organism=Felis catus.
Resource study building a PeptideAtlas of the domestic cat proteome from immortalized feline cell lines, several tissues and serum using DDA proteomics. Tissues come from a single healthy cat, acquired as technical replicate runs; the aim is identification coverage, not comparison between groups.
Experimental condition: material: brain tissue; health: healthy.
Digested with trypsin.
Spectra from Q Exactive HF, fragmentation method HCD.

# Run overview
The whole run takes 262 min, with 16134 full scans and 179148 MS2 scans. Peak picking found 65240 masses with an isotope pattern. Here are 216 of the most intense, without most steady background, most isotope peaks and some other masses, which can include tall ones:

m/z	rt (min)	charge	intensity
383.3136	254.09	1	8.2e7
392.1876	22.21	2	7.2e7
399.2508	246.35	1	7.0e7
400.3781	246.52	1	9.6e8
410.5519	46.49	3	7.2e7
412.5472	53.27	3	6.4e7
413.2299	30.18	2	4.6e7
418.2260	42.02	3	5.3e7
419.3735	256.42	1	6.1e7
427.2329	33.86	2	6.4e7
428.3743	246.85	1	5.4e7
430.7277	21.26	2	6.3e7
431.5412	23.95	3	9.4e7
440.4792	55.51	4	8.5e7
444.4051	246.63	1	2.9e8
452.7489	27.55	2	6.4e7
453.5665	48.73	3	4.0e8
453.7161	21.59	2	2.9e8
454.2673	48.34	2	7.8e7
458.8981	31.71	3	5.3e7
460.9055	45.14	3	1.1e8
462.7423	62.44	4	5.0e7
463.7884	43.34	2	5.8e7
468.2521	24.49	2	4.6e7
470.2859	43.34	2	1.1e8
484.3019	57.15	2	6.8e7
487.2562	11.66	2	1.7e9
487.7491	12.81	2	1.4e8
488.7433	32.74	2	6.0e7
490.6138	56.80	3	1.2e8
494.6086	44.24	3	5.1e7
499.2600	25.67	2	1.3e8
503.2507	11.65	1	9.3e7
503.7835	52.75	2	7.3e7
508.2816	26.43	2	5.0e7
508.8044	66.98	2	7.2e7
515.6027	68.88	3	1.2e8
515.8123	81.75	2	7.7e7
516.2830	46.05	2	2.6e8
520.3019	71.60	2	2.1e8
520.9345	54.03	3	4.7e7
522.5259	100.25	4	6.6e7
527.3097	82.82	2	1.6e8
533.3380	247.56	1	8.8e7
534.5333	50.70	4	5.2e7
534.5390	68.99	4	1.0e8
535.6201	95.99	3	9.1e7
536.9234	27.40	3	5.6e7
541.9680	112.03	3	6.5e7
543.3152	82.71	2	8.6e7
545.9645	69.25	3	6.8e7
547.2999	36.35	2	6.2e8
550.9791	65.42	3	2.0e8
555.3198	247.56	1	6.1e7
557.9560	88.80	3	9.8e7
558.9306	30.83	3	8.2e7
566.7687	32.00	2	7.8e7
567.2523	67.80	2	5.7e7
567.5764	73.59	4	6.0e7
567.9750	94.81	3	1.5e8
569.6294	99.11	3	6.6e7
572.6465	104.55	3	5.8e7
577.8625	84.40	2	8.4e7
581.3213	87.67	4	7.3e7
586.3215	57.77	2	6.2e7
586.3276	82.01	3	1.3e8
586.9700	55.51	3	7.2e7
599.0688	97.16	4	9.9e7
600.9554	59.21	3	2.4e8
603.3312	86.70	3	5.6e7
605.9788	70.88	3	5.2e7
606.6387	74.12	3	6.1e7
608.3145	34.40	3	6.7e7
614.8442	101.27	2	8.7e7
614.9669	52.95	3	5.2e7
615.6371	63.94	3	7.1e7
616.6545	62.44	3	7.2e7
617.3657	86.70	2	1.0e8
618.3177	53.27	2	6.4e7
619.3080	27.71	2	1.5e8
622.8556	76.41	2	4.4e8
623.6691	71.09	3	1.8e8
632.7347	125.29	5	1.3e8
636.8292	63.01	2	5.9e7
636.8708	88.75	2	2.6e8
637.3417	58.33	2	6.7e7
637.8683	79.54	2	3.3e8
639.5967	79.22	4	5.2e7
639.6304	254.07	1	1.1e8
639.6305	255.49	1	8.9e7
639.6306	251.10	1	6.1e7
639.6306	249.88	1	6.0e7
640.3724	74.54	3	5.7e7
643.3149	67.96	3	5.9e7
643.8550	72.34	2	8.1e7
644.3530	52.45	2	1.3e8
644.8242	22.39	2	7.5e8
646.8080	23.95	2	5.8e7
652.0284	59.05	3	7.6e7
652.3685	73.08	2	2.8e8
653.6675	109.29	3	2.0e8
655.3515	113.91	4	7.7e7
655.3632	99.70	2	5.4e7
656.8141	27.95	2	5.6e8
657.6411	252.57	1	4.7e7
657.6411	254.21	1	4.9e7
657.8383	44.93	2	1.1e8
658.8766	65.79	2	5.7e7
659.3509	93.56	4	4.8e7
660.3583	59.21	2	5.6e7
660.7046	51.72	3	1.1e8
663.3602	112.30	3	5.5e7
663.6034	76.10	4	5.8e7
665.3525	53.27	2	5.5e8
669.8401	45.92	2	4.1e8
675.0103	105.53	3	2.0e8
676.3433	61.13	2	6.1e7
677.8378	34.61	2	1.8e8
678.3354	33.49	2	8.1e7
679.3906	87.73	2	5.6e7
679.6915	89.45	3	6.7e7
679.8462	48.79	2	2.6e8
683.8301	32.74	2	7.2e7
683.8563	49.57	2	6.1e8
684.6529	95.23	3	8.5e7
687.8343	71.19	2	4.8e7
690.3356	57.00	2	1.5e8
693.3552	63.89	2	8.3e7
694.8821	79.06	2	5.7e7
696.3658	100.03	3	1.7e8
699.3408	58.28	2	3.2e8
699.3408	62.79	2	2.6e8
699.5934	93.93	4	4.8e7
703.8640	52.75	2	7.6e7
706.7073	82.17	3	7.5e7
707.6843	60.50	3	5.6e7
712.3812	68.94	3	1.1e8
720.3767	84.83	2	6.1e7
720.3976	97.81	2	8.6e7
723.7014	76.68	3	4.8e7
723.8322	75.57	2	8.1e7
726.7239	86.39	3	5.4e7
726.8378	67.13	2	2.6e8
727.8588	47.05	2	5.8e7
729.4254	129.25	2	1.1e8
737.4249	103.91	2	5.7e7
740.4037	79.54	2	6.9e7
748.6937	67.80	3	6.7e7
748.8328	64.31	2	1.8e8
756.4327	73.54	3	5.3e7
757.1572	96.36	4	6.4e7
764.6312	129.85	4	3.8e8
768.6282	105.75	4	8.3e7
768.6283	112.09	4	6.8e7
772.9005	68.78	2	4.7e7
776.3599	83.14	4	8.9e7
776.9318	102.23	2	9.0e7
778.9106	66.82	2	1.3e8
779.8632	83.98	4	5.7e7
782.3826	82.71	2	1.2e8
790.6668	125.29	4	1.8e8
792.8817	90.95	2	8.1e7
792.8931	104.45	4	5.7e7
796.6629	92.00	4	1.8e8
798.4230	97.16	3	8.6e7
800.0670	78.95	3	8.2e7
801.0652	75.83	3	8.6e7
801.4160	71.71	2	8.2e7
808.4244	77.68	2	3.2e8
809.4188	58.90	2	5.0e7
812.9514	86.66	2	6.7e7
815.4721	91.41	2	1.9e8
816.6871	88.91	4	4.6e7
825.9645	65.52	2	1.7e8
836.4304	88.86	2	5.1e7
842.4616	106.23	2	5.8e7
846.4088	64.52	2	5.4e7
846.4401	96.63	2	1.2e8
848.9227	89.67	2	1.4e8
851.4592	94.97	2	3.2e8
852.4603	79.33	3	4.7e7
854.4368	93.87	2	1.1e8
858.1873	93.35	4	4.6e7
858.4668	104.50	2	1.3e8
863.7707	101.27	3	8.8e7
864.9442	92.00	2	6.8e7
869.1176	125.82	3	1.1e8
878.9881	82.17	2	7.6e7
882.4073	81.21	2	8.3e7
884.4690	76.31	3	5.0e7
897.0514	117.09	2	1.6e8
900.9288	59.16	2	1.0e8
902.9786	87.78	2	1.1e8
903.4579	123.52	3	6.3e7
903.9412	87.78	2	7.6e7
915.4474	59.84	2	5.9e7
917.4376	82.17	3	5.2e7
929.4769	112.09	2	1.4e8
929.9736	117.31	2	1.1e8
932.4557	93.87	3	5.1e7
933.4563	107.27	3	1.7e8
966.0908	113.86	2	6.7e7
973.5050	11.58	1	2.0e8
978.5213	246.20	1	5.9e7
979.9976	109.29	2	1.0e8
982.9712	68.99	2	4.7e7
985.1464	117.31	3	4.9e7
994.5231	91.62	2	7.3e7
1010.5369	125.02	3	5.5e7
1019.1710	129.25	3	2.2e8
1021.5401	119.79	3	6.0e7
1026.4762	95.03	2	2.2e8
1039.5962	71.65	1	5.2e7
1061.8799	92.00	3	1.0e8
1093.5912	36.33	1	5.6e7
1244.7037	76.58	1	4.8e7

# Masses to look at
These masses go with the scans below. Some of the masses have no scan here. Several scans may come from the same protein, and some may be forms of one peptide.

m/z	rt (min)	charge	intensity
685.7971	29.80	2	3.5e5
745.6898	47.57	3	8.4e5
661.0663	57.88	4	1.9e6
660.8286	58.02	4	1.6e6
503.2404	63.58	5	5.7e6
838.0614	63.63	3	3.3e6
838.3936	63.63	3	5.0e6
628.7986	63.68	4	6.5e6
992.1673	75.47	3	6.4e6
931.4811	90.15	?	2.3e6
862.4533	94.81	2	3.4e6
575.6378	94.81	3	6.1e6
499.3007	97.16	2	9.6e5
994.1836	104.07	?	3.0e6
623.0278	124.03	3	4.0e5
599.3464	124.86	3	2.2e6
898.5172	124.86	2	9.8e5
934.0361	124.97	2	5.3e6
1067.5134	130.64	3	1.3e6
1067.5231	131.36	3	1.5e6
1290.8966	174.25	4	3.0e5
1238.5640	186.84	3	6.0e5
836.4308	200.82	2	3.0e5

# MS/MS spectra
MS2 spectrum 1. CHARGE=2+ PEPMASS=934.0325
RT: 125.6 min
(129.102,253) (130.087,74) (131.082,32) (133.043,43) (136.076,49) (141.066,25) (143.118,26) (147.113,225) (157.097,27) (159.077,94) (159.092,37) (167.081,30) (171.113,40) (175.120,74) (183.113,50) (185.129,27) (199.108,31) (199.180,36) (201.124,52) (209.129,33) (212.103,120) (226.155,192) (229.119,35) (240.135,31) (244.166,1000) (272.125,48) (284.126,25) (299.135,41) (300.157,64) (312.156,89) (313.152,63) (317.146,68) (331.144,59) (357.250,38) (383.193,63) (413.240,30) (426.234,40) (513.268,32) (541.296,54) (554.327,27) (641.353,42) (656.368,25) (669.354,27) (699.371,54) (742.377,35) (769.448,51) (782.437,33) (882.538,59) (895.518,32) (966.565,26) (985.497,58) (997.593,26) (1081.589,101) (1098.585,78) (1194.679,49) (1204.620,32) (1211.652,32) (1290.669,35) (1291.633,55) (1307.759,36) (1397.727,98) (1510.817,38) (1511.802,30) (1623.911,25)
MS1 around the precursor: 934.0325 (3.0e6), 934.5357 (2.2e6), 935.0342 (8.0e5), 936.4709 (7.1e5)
Peak assignments:
m/z 244.166: y2
m/z 129.102: y1-18
m/z 147.113: y1
m/z 226.155: y2-18
m/z 212.103: b3-18
m/z 1397.727: b14
m/z 159.077: b2
m/z 1098.585: b11
m/z 130.087: y1-17
m/z 317.146: b4
m/z 300.157: internal LAD
m/z 313.152: internal PTN
m/z 985.497: b10
m/z 699.371: b14^2
m/z 201.124: internal DI-28
m/z 299.135: b4-18
m/z 426.234: internal PTNL
m/z 171.113: internal PT-28
m/z 1510.817: b15
m/z 357.250: y3
m/z 229.119: internal DI
m/z 742.377: b8
m/z 1211.652: b12
m/z 131.082: a2
m/z 199.108: internal PT
m/z 413.240: internal DILA
m/z 554.327: internal PTNLK
m/z 669.354: internal PTNLKD
m/z 185.129: internal LA
m/z 997.593: y9
m/z 141.066: b2-18
m/z 1623.911: b16
Rank 1: ASASPTNLKDILADLIPK (confident, 99%)

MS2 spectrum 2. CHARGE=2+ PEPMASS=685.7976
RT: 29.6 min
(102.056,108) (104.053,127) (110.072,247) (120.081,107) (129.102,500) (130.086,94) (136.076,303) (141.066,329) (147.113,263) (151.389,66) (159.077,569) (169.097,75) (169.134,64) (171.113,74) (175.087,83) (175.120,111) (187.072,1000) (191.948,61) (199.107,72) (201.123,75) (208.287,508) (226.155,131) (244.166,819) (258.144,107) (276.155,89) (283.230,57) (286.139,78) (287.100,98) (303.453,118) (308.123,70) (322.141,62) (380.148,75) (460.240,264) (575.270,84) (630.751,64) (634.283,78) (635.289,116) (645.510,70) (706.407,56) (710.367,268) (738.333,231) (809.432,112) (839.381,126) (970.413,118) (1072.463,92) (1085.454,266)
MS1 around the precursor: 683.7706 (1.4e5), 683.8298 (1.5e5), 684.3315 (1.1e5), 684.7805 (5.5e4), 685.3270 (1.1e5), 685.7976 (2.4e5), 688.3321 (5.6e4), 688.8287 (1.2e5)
Peak assignments:
m/z 187.072: b2
m/z 244.166: y2
m/z 159.077: a2
m/z 129.102: y1-18
m/z 136.076: immonium Y
m/z 1085.454: y9
m/z 460.240: y4
m/z 147.113: y1
m/z 738.333: y6
m/z 226.155: y2-18
m/z 104.053: immonium M
m/z 839.381: y7
m/z 970.413: y8
m/z 102.056: immonium E
m/z 258.144: a3
m/z 130.086: y1-17
m/z 575.270: y5
m/z 286.139: b3
m/z 380.148: internal TYD
Rank 1: GEVDMTYDSEPK (confident, 99%)

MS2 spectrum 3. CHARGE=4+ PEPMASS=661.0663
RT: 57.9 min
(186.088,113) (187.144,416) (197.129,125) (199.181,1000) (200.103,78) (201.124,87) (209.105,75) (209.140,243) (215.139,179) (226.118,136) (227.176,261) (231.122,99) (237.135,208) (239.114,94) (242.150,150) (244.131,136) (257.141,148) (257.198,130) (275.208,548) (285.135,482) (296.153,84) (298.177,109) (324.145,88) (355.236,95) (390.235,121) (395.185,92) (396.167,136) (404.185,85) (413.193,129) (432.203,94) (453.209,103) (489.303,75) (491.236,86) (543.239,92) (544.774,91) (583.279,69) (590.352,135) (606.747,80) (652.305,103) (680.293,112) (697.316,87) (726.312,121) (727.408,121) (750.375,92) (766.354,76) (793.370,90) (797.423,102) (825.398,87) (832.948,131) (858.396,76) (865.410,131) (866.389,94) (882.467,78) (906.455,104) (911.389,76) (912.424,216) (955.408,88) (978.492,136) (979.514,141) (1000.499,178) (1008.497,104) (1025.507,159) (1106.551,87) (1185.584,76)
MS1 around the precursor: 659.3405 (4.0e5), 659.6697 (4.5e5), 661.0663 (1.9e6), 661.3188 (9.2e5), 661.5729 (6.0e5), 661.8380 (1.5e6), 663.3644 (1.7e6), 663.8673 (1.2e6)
Peak assignments:
m/z 199.181: a2
m/z 275.208: y2
m/z 227.176: b2
m/z 1000.499: y9
m/z 590.352: y5
m/z 257.198: y2-18
m/z 413.193: internal QFH
m/z 390.235: y3
m/z 727.408: y6
m/z 906.455: b7-17
m/z 453.209: internal HTVD
m/z 355.236: b3
m/z 432.203: internal FHF
m/z 1185.584: y11
m/z 766.354: y15^2
m/z 489.303: y4
Rank 1: LIQFHFHWGSSDGQGSEHTVDKK via the M+1 peak (fairly confident, 85%); alternatively LIQ[Deamidated]FHFHWGSSDGQGSEHTVDKK (doubtful, 5%)
Either deamidation, or the instrument picked a heavier isotope.

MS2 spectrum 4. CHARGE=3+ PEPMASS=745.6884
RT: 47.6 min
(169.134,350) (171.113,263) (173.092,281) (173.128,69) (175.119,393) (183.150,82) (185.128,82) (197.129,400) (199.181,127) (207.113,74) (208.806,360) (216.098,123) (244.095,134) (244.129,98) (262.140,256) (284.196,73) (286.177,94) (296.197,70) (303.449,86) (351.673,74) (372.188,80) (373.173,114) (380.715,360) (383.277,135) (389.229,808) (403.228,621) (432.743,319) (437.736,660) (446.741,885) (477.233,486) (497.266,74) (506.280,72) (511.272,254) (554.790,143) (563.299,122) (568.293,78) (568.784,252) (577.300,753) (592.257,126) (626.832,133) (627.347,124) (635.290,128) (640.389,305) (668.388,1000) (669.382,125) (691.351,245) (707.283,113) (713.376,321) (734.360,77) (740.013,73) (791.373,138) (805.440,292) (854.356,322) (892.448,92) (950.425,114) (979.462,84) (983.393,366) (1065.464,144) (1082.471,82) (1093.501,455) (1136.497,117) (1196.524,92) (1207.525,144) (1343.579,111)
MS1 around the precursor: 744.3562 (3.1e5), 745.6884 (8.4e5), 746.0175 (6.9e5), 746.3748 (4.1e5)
Peak assignments:
m/z 668.388: b6
m/z 446.741: b8^2
m/z 577.300: b10^2
m/z 437.736: b8-18^2
m/z 403.228: b7^2
m/z 477.233: y4
m/z 983.393: y8
m/z 854.356: y7
m/z 640.389: a6
m/z 805.440: b7
m/z 262.140: y2
m/z 511.272: b9-18^2
m/z 568.784: b10-17^2
m/z 691.351: b12^2
m/z 383.277: b3
m/z 244.095: internal QD
m/z 626.832: b11^2
m/z 592.257: y5
m/z 216.098: internal SQ
m/z 373.173: y3-17
m/z 707.283: y6
m/z 1343.579: y11
m/z 244.129: y2-18
m/z 1196.524: y10
m/z 1082.471: y9
m/z 372.188: y3-18
m/z 568.293: b10-18^2
m/z 740.013: prec-17^3
Rank 1: RIINNGHSFNVEFDDSQDK (confident, 99%)

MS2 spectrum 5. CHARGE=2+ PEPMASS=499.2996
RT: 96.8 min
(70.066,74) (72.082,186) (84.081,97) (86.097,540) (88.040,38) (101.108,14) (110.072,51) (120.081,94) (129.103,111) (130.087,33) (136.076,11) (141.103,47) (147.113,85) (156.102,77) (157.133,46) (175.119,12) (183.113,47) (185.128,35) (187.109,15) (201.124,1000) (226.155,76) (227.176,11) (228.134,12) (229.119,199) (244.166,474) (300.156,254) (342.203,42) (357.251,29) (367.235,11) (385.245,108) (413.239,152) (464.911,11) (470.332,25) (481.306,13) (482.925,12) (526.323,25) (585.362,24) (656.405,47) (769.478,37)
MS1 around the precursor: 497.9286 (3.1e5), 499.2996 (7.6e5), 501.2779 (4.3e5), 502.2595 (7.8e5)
Compared with scan 1, the neutral mass is about 869.47 Da lighter. Recurring here: that scan's y1, y2 and y3. Moved by the same mass: that scan's b11 to 229.119 (b2 here).
Peak assignments:
m/z 201.124: a2
m/z 86.097: immonium L/I
m/z 244.166: y2
m/z 300.156: internal LAD
m/z 229.119: b2
m/z 413.239: b4
m/z 129.103: y1-18
m/z 385.245: y7^2
m/z 84.081: immonium K-17
m/z 147.113: y1
m/z 226.155: y2-18
m/z 70.066: immonium P
m/z 157.133: internal LA-28
m/z 342.203: b3
m/z 88.040: a1
m/z 769.478: y7
m/z 185.128: internal LA
m/z 130.087: y1-17
m/z 357.251: y3
m/z 470.332: y4
m/z 585.362: y5
m/z 101.108: immonium K
m/z 227.176: internal IL
Rank 1: DILADLIPK (confident, 99%)

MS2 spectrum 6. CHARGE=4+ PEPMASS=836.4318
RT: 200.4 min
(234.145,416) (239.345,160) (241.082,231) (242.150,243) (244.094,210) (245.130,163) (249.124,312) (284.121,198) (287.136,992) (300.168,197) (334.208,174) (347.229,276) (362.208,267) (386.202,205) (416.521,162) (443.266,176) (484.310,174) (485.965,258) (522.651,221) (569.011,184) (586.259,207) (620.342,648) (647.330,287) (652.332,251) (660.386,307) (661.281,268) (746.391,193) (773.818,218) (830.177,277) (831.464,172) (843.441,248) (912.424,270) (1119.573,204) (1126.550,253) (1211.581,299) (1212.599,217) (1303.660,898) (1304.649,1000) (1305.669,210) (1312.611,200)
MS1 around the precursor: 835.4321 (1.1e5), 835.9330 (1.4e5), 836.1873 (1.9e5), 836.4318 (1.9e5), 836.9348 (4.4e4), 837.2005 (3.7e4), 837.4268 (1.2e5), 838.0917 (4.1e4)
Peak assignments:
m/z 287.136: internal TGQ
m/z 1303.660: y11
m/z 620.342: y5
m/z 234.145: y2
m/z 347.229: y3
m/z 1126.550: b11
m/z 652.332: y11^2
m/z 244.094: b3
m/z 386.202: internal VTGQ
m/z 1312.611: b12
Rank 1: GGEEPLPEGLFWLLVTGQIPTEEQVSWLSK via the M+3 peak (tentative, 45%); alternatively GGEEPLPEGLFWLLVTGQ[Deamidated]IPTEEQVSWLSK via the M+2 peak (doubtful, 15%)
Either deamidation, or the instrument picked a heavier isotope.

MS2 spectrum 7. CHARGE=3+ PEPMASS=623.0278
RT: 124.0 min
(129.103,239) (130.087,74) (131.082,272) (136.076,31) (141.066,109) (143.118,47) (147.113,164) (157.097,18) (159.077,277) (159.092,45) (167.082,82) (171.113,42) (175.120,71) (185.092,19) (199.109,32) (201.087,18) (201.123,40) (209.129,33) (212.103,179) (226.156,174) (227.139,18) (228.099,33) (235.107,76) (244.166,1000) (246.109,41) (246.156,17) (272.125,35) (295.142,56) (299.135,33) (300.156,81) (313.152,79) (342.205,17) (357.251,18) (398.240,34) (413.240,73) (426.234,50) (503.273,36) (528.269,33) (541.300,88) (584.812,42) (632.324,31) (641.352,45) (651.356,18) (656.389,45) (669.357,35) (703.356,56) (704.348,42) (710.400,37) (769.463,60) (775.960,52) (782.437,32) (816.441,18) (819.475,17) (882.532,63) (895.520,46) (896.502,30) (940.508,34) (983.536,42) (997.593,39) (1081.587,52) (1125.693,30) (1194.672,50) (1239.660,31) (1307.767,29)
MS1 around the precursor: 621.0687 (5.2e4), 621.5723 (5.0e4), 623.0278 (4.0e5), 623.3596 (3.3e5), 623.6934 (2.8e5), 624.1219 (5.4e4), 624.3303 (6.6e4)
Same neutral mass as scan 1, at another charge, but 2 min earlier. Shared peaks include that scan's b2, y1, y2, y3 and y9.
Peak assignments:
m/z 244.166: y2
m/z 159.077: b2
m/z 131.082: a2
m/z 129.103: y1-18
m/z 212.103: b3-18
m/z 226.156: y2-18
m/z 147.113: y1
m/z 141.066: b2-18
m/z 167.082: internal SP-18
m/z 300.156: internal LAD
m/z 313.152: internal PTN
m/z 130.087: y1-17
m/z 413.240: internal DILA
m/z 295.142: internal PTN-18
m/z 775.960: y14^2
m/z 426.234: internal PTNL
m/z 656.389: y6
m/z 171.113: internal PT-28
m/z 246.109: internal SAS
m/z 997.593: y9
m/z 669.357: internal PTNLKD
m/z 299.135: b4-18
m/z 228.099: internal SAS-18
m/z 199.109: internal PT
m/z 1125.693: y10
m/z 185.092: internal SP
m/z 157.097: internal SP-28
m/z 357.251: y3
m/z 227.139: y2-17
m/z 342.205: internal DIL
m/z 819.475: y15^2
Rank 1: ASASPTNLKDILADLIPK (confident, 99%)

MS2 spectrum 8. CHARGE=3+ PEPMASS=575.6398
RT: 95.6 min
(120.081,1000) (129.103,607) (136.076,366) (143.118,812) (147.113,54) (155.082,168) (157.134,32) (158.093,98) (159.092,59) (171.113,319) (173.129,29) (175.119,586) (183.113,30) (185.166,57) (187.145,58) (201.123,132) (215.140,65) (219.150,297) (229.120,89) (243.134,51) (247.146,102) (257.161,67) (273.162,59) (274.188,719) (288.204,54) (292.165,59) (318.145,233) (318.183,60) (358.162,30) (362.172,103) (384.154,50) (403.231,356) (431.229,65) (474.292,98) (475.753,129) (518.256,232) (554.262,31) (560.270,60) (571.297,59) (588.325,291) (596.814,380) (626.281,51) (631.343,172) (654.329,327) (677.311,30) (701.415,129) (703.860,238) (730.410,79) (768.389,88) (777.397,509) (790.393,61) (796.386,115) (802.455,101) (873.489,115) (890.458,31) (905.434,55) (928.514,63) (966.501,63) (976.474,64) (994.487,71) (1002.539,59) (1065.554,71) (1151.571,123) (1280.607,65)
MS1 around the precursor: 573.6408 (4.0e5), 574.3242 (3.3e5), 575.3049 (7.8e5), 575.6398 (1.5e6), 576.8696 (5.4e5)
Peak assignments:
m/z 175.119: y1
m/z 136.076: immonium Y
m/z 588.325: y4
m/z 318.145: internal PGY
m/z 631.343: y10-17^2
m/z 701.415: y5
m/z 873.489: y7
m/z 802.455: y6
m/z 474.292: y3
m/z 158.093: y1-17
m/z 431.229: internal PGYL
m/z 560.270: internal PGYLE
m/z 571.297: y4-17
m/z 159.092: immonium W
m/z 1002.539: y8
m/z 292.165: b2
m/z 905.434: b8-17
m/z 288.204: y2
Rank 1: YKPGYLEATLNWLR via the M+1 peak (confident, 99%)

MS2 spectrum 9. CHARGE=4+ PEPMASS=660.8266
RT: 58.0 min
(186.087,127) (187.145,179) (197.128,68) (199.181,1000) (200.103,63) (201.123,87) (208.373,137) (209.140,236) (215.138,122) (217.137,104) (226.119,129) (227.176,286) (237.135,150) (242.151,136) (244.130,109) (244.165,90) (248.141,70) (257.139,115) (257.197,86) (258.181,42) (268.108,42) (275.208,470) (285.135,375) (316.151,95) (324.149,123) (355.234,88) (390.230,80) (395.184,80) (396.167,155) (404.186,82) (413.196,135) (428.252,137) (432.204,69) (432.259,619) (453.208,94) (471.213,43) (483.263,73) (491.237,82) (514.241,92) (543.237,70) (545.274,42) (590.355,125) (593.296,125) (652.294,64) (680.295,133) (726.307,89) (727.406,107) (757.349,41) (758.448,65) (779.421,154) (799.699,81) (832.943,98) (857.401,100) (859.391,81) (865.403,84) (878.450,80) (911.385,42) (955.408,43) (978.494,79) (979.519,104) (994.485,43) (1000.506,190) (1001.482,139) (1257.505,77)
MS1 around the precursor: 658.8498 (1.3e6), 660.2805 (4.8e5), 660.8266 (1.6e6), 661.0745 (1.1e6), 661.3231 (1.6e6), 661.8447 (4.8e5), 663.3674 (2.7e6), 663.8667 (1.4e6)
Peak assignments:
m/z 199.181: a2
m/z 275.208: y2
m/z 227.176: b2
m/z 1000.506: y9
m/z 413.196: internal QFH
m/z 590.355: y5
m/z 593.296: y11^2
m/z 727.406: y6
m/z 316.151: internal TVD
m/z 453.208: internal HTVD
m/z 355.234: b3
m/z 257.197: y2-18
m/z 859.391: y16^2
m/z 390.230: y3
m/z 432.204: internal FHF
m/z 471.213: internal FHW
m/z 258.181: y2-17
m/z 757.349: y15-18^2
Rank 1: LIQFHFHWGSSDGQGSEHTVDKK (fairly confident, 90%)

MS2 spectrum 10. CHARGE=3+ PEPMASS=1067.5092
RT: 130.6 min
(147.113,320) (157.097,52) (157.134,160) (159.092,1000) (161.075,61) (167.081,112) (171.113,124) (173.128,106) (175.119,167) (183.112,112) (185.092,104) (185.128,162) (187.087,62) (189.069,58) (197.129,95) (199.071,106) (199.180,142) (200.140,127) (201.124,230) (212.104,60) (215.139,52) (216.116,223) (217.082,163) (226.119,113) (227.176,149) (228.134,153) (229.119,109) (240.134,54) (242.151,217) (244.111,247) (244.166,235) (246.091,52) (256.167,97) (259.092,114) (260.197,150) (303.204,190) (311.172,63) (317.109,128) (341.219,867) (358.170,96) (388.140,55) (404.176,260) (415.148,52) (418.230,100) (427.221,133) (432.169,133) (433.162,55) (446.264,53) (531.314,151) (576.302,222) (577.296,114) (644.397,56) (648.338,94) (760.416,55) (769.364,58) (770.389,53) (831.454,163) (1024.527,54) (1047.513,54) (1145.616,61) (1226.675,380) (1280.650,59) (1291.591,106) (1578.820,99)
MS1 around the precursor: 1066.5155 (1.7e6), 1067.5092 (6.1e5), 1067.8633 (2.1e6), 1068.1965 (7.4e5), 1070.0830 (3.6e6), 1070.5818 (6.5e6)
Peak assignments:
m/z 159.092: immonium W
m/z 147.113: y1
m/z 404.176: a4
m/z 303.204: y3
m/z 531.314: y5
m/z 432.169: b4
m/z 418.230: y4
m/z 1578.820: y14
m/z 161.075: a2
m/z 1280.650: y11
m/z 189.069: b2
m/z 644.397: y6
m/z 246.091: b3
Rank 1: GMGWIQFSSEEELQNALQQENHIIDGVK (fairly confident, 90%)

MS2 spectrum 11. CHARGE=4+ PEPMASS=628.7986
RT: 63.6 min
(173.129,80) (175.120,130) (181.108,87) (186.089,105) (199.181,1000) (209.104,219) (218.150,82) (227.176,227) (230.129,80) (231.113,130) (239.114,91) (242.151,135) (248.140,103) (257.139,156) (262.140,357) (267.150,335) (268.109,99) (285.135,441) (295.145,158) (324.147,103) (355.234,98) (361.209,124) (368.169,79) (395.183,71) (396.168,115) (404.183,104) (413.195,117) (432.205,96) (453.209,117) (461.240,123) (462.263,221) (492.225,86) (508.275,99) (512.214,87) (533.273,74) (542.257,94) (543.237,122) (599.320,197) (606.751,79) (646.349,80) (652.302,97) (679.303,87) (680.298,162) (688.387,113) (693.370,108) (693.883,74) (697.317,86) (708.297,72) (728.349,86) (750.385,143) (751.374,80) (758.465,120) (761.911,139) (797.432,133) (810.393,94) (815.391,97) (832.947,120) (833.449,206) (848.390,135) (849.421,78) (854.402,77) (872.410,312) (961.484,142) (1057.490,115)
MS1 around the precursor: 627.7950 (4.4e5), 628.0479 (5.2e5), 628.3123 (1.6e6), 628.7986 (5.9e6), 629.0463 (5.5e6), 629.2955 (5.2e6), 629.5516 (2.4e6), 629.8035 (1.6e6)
Compared with scan 9, the neutral mass is about 128.11 Da lighter. Recurring here: scan 9's b2 and b3. Shifted by that mass: scan 9's y9 to 872.410 (y8 here).
Peak assignments:
m/z 199.181: a2
m/z 262.140: y2
m/z 872.410: y8
m/z 227.176: b2
m/z 599.320: y5
m/z 361.209: y3
m/z 413.195: internal QFH
m/z 453.209: internal HTVD
m/z 1057.490: y10
m/z 355.234: b3
m/z 815.391: y7
m/z 432.205: internal FHF
m/z 181.108: y3^2
m/z 492.225: y9-17^2
m/z 854.402: y8-18
Rank 1: LIQFHFHWGSSDGQGSEHTVDK (fairly confident, 90%)

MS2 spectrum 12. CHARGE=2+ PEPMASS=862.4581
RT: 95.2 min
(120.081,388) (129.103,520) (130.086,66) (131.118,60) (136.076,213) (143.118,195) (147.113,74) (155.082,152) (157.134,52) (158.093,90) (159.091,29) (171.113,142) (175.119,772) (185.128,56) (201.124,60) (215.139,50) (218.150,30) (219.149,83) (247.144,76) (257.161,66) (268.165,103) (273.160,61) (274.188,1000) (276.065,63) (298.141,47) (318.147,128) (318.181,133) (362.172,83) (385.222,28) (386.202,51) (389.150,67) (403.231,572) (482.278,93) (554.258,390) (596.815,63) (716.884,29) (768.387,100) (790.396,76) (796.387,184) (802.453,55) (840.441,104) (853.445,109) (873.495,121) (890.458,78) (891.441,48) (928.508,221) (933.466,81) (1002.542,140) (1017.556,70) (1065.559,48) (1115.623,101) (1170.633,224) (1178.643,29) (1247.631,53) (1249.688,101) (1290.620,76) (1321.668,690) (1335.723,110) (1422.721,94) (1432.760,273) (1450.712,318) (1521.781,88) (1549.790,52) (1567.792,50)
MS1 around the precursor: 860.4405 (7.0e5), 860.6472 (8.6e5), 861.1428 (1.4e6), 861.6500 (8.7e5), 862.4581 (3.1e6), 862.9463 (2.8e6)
Peak assignments:
m/z 175.119: y1
m/z 1432.760: y12
m/z 136.076: immonium Y
m/z 1002.542: y8
m/z 318.147: internal PGY
m/z 873.495: y7
m/z 1115.623: y9
m/z 158.093: y1-17
m/z 802.453: y6
m/z 716.884: y12^2
m/z 159.091: immonium W
Rank 1: YKPGYLEATLNWLR (confident, 98%)

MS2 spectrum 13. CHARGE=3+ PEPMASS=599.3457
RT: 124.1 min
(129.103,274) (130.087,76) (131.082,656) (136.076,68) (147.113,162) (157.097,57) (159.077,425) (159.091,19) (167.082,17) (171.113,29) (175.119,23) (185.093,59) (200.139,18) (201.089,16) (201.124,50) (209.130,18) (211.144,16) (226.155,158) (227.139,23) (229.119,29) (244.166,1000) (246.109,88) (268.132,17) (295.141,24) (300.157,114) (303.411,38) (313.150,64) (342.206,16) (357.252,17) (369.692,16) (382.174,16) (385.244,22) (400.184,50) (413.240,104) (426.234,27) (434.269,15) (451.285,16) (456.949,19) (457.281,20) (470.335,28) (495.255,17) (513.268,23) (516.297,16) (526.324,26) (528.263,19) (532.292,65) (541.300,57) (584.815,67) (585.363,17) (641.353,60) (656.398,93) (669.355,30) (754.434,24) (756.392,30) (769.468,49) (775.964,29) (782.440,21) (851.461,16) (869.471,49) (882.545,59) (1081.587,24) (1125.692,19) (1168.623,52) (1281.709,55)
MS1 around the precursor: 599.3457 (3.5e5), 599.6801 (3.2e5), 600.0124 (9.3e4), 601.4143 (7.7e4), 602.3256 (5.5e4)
Against scan 1, this peptide measures about 71.04 Da lighter. The peaks in common include that scan's y1, y2 and y3. Moved by the same mass: that scan's b4 to 246.109 (b3 here).
Peak assignments:
m/z 244.166: y2
m/z 131.082: a2
m/z 159.077: b2
m/z 129.103: y1-18
m/z 147.113: y1
m/z 226.155: y2-18
m/z 300.157: internal LAD
m/z 413.240: internal DILA
m/z 656.398: y6
m/z 246.109: b3
m/z 130.087: y1-17
m/z 313.150: internal PTN
m/z 185.093: internal SP
m/z 157.097: internal SP-28
m/z 201.124: internal DI-28
m/z 400.184: internal SPTN
m/z 669.355: internal PTNLKD
m/z 229.119: internal DI
m/z 775.964: y14^2
m/z 470.335: y4
m/z 426.234: internal PTNL
m/z 295.141: internal PTN-18
m/z 227.139: y2-17
m/z 385.244: y7^2
m/z 457.281: internal TNLK
m/z 1125.692: y10
m/z 357.252: y3
m/z 585.363: y5
m/z 167.082: internal SP-18
m/z 342.206: internal DIL
m/z 211.144: internal IP
Rank 1: SASPTNLKDILADLIPK (confident, 99%)

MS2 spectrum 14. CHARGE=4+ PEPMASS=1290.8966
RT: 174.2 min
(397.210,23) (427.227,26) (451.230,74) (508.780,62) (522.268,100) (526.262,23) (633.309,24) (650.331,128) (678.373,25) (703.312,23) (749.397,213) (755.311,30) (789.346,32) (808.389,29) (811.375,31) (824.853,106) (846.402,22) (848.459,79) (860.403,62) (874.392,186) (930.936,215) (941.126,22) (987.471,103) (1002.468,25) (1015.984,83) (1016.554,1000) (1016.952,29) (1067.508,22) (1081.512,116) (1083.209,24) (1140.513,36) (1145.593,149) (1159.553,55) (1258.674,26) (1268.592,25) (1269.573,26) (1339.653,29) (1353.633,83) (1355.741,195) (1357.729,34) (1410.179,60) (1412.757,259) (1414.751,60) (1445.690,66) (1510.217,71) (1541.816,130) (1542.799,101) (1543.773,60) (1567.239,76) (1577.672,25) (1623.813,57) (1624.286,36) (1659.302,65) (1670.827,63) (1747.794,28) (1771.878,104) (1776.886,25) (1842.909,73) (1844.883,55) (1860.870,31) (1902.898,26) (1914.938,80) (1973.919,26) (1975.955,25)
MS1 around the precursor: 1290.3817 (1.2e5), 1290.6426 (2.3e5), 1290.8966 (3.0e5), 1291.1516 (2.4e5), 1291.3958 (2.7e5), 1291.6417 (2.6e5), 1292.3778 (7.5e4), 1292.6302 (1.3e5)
Peak assignments: -
Rank 1: none found

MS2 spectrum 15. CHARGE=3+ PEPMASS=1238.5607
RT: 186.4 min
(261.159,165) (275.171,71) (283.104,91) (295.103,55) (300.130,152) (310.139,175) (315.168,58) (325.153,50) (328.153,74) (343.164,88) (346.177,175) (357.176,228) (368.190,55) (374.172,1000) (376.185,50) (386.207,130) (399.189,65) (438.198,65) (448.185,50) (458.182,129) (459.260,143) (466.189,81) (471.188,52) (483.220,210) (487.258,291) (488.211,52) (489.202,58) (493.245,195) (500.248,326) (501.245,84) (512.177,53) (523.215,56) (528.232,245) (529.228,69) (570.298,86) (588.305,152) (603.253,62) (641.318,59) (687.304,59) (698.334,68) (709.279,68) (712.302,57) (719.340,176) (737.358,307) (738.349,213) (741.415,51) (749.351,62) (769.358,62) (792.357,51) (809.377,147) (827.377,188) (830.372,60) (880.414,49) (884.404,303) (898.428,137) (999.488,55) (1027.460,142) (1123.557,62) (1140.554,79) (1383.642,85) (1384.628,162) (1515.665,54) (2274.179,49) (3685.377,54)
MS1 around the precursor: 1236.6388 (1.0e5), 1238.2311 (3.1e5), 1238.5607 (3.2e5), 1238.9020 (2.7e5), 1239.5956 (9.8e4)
Peak assignments: -
Rank 1: no reliable match

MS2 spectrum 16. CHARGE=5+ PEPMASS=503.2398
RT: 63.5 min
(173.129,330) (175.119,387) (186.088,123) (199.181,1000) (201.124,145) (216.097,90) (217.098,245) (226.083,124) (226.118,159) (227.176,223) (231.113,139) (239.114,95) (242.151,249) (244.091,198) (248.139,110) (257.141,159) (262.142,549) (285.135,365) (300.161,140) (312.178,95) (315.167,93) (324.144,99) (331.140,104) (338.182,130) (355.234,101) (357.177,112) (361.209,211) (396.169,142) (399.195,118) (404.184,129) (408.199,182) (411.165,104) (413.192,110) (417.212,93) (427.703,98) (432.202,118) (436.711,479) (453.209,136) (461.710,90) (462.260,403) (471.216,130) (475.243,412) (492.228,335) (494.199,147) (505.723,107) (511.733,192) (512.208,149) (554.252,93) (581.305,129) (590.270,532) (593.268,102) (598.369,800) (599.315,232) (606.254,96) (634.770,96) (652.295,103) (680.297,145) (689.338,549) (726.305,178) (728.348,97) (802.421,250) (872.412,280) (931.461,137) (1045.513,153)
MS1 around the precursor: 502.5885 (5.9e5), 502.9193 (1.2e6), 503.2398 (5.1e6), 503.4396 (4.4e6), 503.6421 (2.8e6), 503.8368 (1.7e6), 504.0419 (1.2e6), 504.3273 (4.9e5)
Same neutral mass as scan 11, at another charge and at about the same time. Shared peaks include scan 11's b2, b3, y2, y3, y5 and y8.
Peak assignments:
m/z 199.181: a2
m/z 262.142: y2
m/z 436.711: y8^2
m/z 462.260: y4
m/z 492.228: y9-17^2
m/z 872.412: y8
m/z 599.315: y5
m/z 227.176: b2
m/z 361.209: y3
m/z 408.199: y7^2
m/z 300.161: y5^2
m/z 453.209: internal HTVD
m/z 338.182: internal HTV
m/z 471.216: internal FHW
m/z 581.305: y5-18
m/z 399.195: y7-18^2
m/z 432.202: internal FHF
m/z 413.192: internal QFH
m/z 331.140: internal WGS
m/z 411.165: internal GSEH
m/z 355.234: b3
m/z 427.703: y8-18^2
Rank 1: LIQFHFHWGSSDGQGSEHTVDK (fairly confident, 90%)

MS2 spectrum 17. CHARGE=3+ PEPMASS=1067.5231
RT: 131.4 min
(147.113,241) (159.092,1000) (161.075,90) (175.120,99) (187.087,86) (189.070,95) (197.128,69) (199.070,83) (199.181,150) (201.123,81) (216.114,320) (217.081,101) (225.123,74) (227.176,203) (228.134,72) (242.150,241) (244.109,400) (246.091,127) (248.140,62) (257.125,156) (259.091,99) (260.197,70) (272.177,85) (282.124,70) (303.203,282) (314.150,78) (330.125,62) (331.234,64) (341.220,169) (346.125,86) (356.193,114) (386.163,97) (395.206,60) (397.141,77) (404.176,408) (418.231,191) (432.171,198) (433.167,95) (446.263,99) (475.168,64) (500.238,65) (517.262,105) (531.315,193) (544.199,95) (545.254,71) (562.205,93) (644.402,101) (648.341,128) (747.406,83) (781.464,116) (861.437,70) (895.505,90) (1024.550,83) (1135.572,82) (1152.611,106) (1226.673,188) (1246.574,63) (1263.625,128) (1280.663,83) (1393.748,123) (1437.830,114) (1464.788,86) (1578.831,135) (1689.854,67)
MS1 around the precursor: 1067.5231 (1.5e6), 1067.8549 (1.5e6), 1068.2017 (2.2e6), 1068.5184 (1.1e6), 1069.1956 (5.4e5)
The same precursor as scan 10. Shared peaks include that scan's b4, y1, y3, y4, y5, y6, y11 and y14.
Peak assignments:
m/z 159.092: immonium W
m/z 404.176: a4
m/z 244.109: internal GW
m/z 216.114: internal GW-28
m/z 303.203: y3
m/z 147.113: y1
m/z 242.150: internal IQ
m/z 227.176: internal II
m/z 432.171: b4
m/z 531.315: y5
m/z 418.231: y4
m/z 257.125: internal QQ
m/z 199.181: internal II-28
m/z 1578.831: y14
m/z 1263.625: y11-17
m/z 246.091: b3
m/z 1393.748: y12
m/z 781.464: y7
m/z 356.193: internal LQN
m/z 1152.611: y10
m/z 517.262: a5
m/z 644.402: y6
m/z 217.081: internal SE
m/z 189.070: b2
m/z 895.505: y8
m/z 161.075: a2
m/z 1464.788: y13
m/z 346.125: internal SEE
m/z 199.070: internal SE-18
m/z 1024.550: y9
m/z 1280.663: y11
m/z 1135.572: y10-17
m/z 545.254: b5
m/z 1689.854: y15-17
m/z 500.238: internal EELQ
m/z 475.168: internal SEEE
Rank 1: GMGWIQFSSEEELQNALQQENHIIDGVK (confident, 99%)

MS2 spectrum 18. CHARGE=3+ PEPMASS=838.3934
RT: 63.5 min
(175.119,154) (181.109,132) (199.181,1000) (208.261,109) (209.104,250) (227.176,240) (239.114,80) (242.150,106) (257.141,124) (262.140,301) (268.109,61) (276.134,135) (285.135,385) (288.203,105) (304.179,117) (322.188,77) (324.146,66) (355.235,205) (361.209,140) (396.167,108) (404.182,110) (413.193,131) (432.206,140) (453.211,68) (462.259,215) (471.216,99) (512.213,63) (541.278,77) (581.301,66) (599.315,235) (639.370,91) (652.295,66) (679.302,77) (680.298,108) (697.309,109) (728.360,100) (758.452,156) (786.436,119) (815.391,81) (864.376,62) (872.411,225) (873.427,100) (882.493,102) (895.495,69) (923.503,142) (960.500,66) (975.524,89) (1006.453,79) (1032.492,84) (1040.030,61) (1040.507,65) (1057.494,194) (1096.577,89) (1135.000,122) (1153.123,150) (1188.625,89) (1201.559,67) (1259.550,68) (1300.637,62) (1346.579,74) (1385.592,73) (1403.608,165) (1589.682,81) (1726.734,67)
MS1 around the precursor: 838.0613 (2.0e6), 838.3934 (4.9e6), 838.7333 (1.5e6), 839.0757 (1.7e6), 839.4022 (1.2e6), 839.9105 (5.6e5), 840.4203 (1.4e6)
Peak assignments:
m/z 199.181: a2
m/z 285.135: internal FH
m/z 262.140: y2
m/z 227.176: b2
m/z 599.315: y5
m/z 872.411: y8
m/z 462.259: y4
m/z 355.235: b3
m/z 1057.494: y10
m/z 1403.608: y14
m/z 361.209: y3
m/z 432.206: internal FHF
m/z 276.134: internal QF
m/z 181.109: y3^2
m/z 413.193: internal QFH
m/z 257.141: internal FH-28
m/z 1135.000: y20-17^2
m/z 786.436: b6
m/z 242.150: internal IQ
m/z 728.360: y6
m/z 471.216: internal FHW
m/z 639.370: b5
m/z 1589.682: y15
m/z 815.391: y7
m/z 239.114: internal HT
m/z 1346.579: y13
m/z 1385.592: y14-18
m/z 453.211: internal HTVD
m/z 1259.550: y12
m/z 1726.734: y16
m/z 581.301: y5-18
m/z 324.146: internal HW
Rank 1: LIQFHFHWGSSDGQGSEHTVDK via the M+1 peak (confident, 99%)

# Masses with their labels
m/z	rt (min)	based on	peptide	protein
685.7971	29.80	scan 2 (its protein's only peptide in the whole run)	GEVDMTYDSEPK	NUDT15 (rests on one peptide)
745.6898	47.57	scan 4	RIINNGHSFNVEFDDSQDK	CA2
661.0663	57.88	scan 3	LIQFHFHWGSSDGQGSEHTVDKK via the M+1 peak	CA2
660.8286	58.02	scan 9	LIQFHFHWGSSDGQGSEHTVDKK	CA2
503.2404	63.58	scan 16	LIQFHFHWGSSDGQGSEHTVDK	CA2
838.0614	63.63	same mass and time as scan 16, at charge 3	LIQFHFHWGSSDGQGSEHTVDK	CA2
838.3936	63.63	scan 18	LIQFHFHWGSSDGQGSEHTVDK via the M+1 peak	CA2
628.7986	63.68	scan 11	LIQFHFHWGSSDGQGSEHTVDK	CA2
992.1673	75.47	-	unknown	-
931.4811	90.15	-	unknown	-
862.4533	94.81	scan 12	YKPGYLEATLNWLR	PPA2
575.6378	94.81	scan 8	YKPGYLEATLNWLR via the M+1 peak	PPA2
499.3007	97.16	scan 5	DILADLIPK	Citrate synthase (A0ABI7ZYG6)
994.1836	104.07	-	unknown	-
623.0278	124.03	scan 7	ASASPTNLKDILADLIPK	Citrate synthase (A0ABI7ZYG6)
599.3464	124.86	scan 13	SASPTNLKDILADLIPK	Citrate synthase (A0ABI7ZYG6)
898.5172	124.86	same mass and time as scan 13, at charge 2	SASPTNLKDILADLIPK	Citrate synthase (A0ABI7ZYG6)
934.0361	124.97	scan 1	ASASPTNLKDILADLIPK	Citrate synthase (A0ABI7ZYG6)
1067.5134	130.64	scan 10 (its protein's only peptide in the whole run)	GMGWIQFSSEEELQNALQQENHIIDGVK	SLIRP (rests on one peptide)
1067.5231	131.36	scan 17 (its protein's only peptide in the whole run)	GMGWIQFSSEEELQNALQQENHIIDGVK	SLIRP (rests on one peptide)
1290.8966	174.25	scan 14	unknown	-
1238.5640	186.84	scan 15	unknown	-
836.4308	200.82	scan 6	GGEEPLPEGLFWLLVTGQIPTEEQVSWLSK via the M+3 peak (only a guess)	Citrate synthase (A0ABI7ZYG6), if the peptide is right

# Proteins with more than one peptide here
- Scans 1, 5, 7 and 13: 3 peptides of Citrate synthase (CS, A0ABI7ZYG6). These scans cover residues 40-57 of its 480 residues. Scan 6 may belong here too.
- Scans 3, 4, 9, 11, 16 and 18: 3 peptides of Carbonic anhydrase (CA2, A0ABI7XXQ5). These scans cover residues 61-79 and 93-115 of its 263 residues.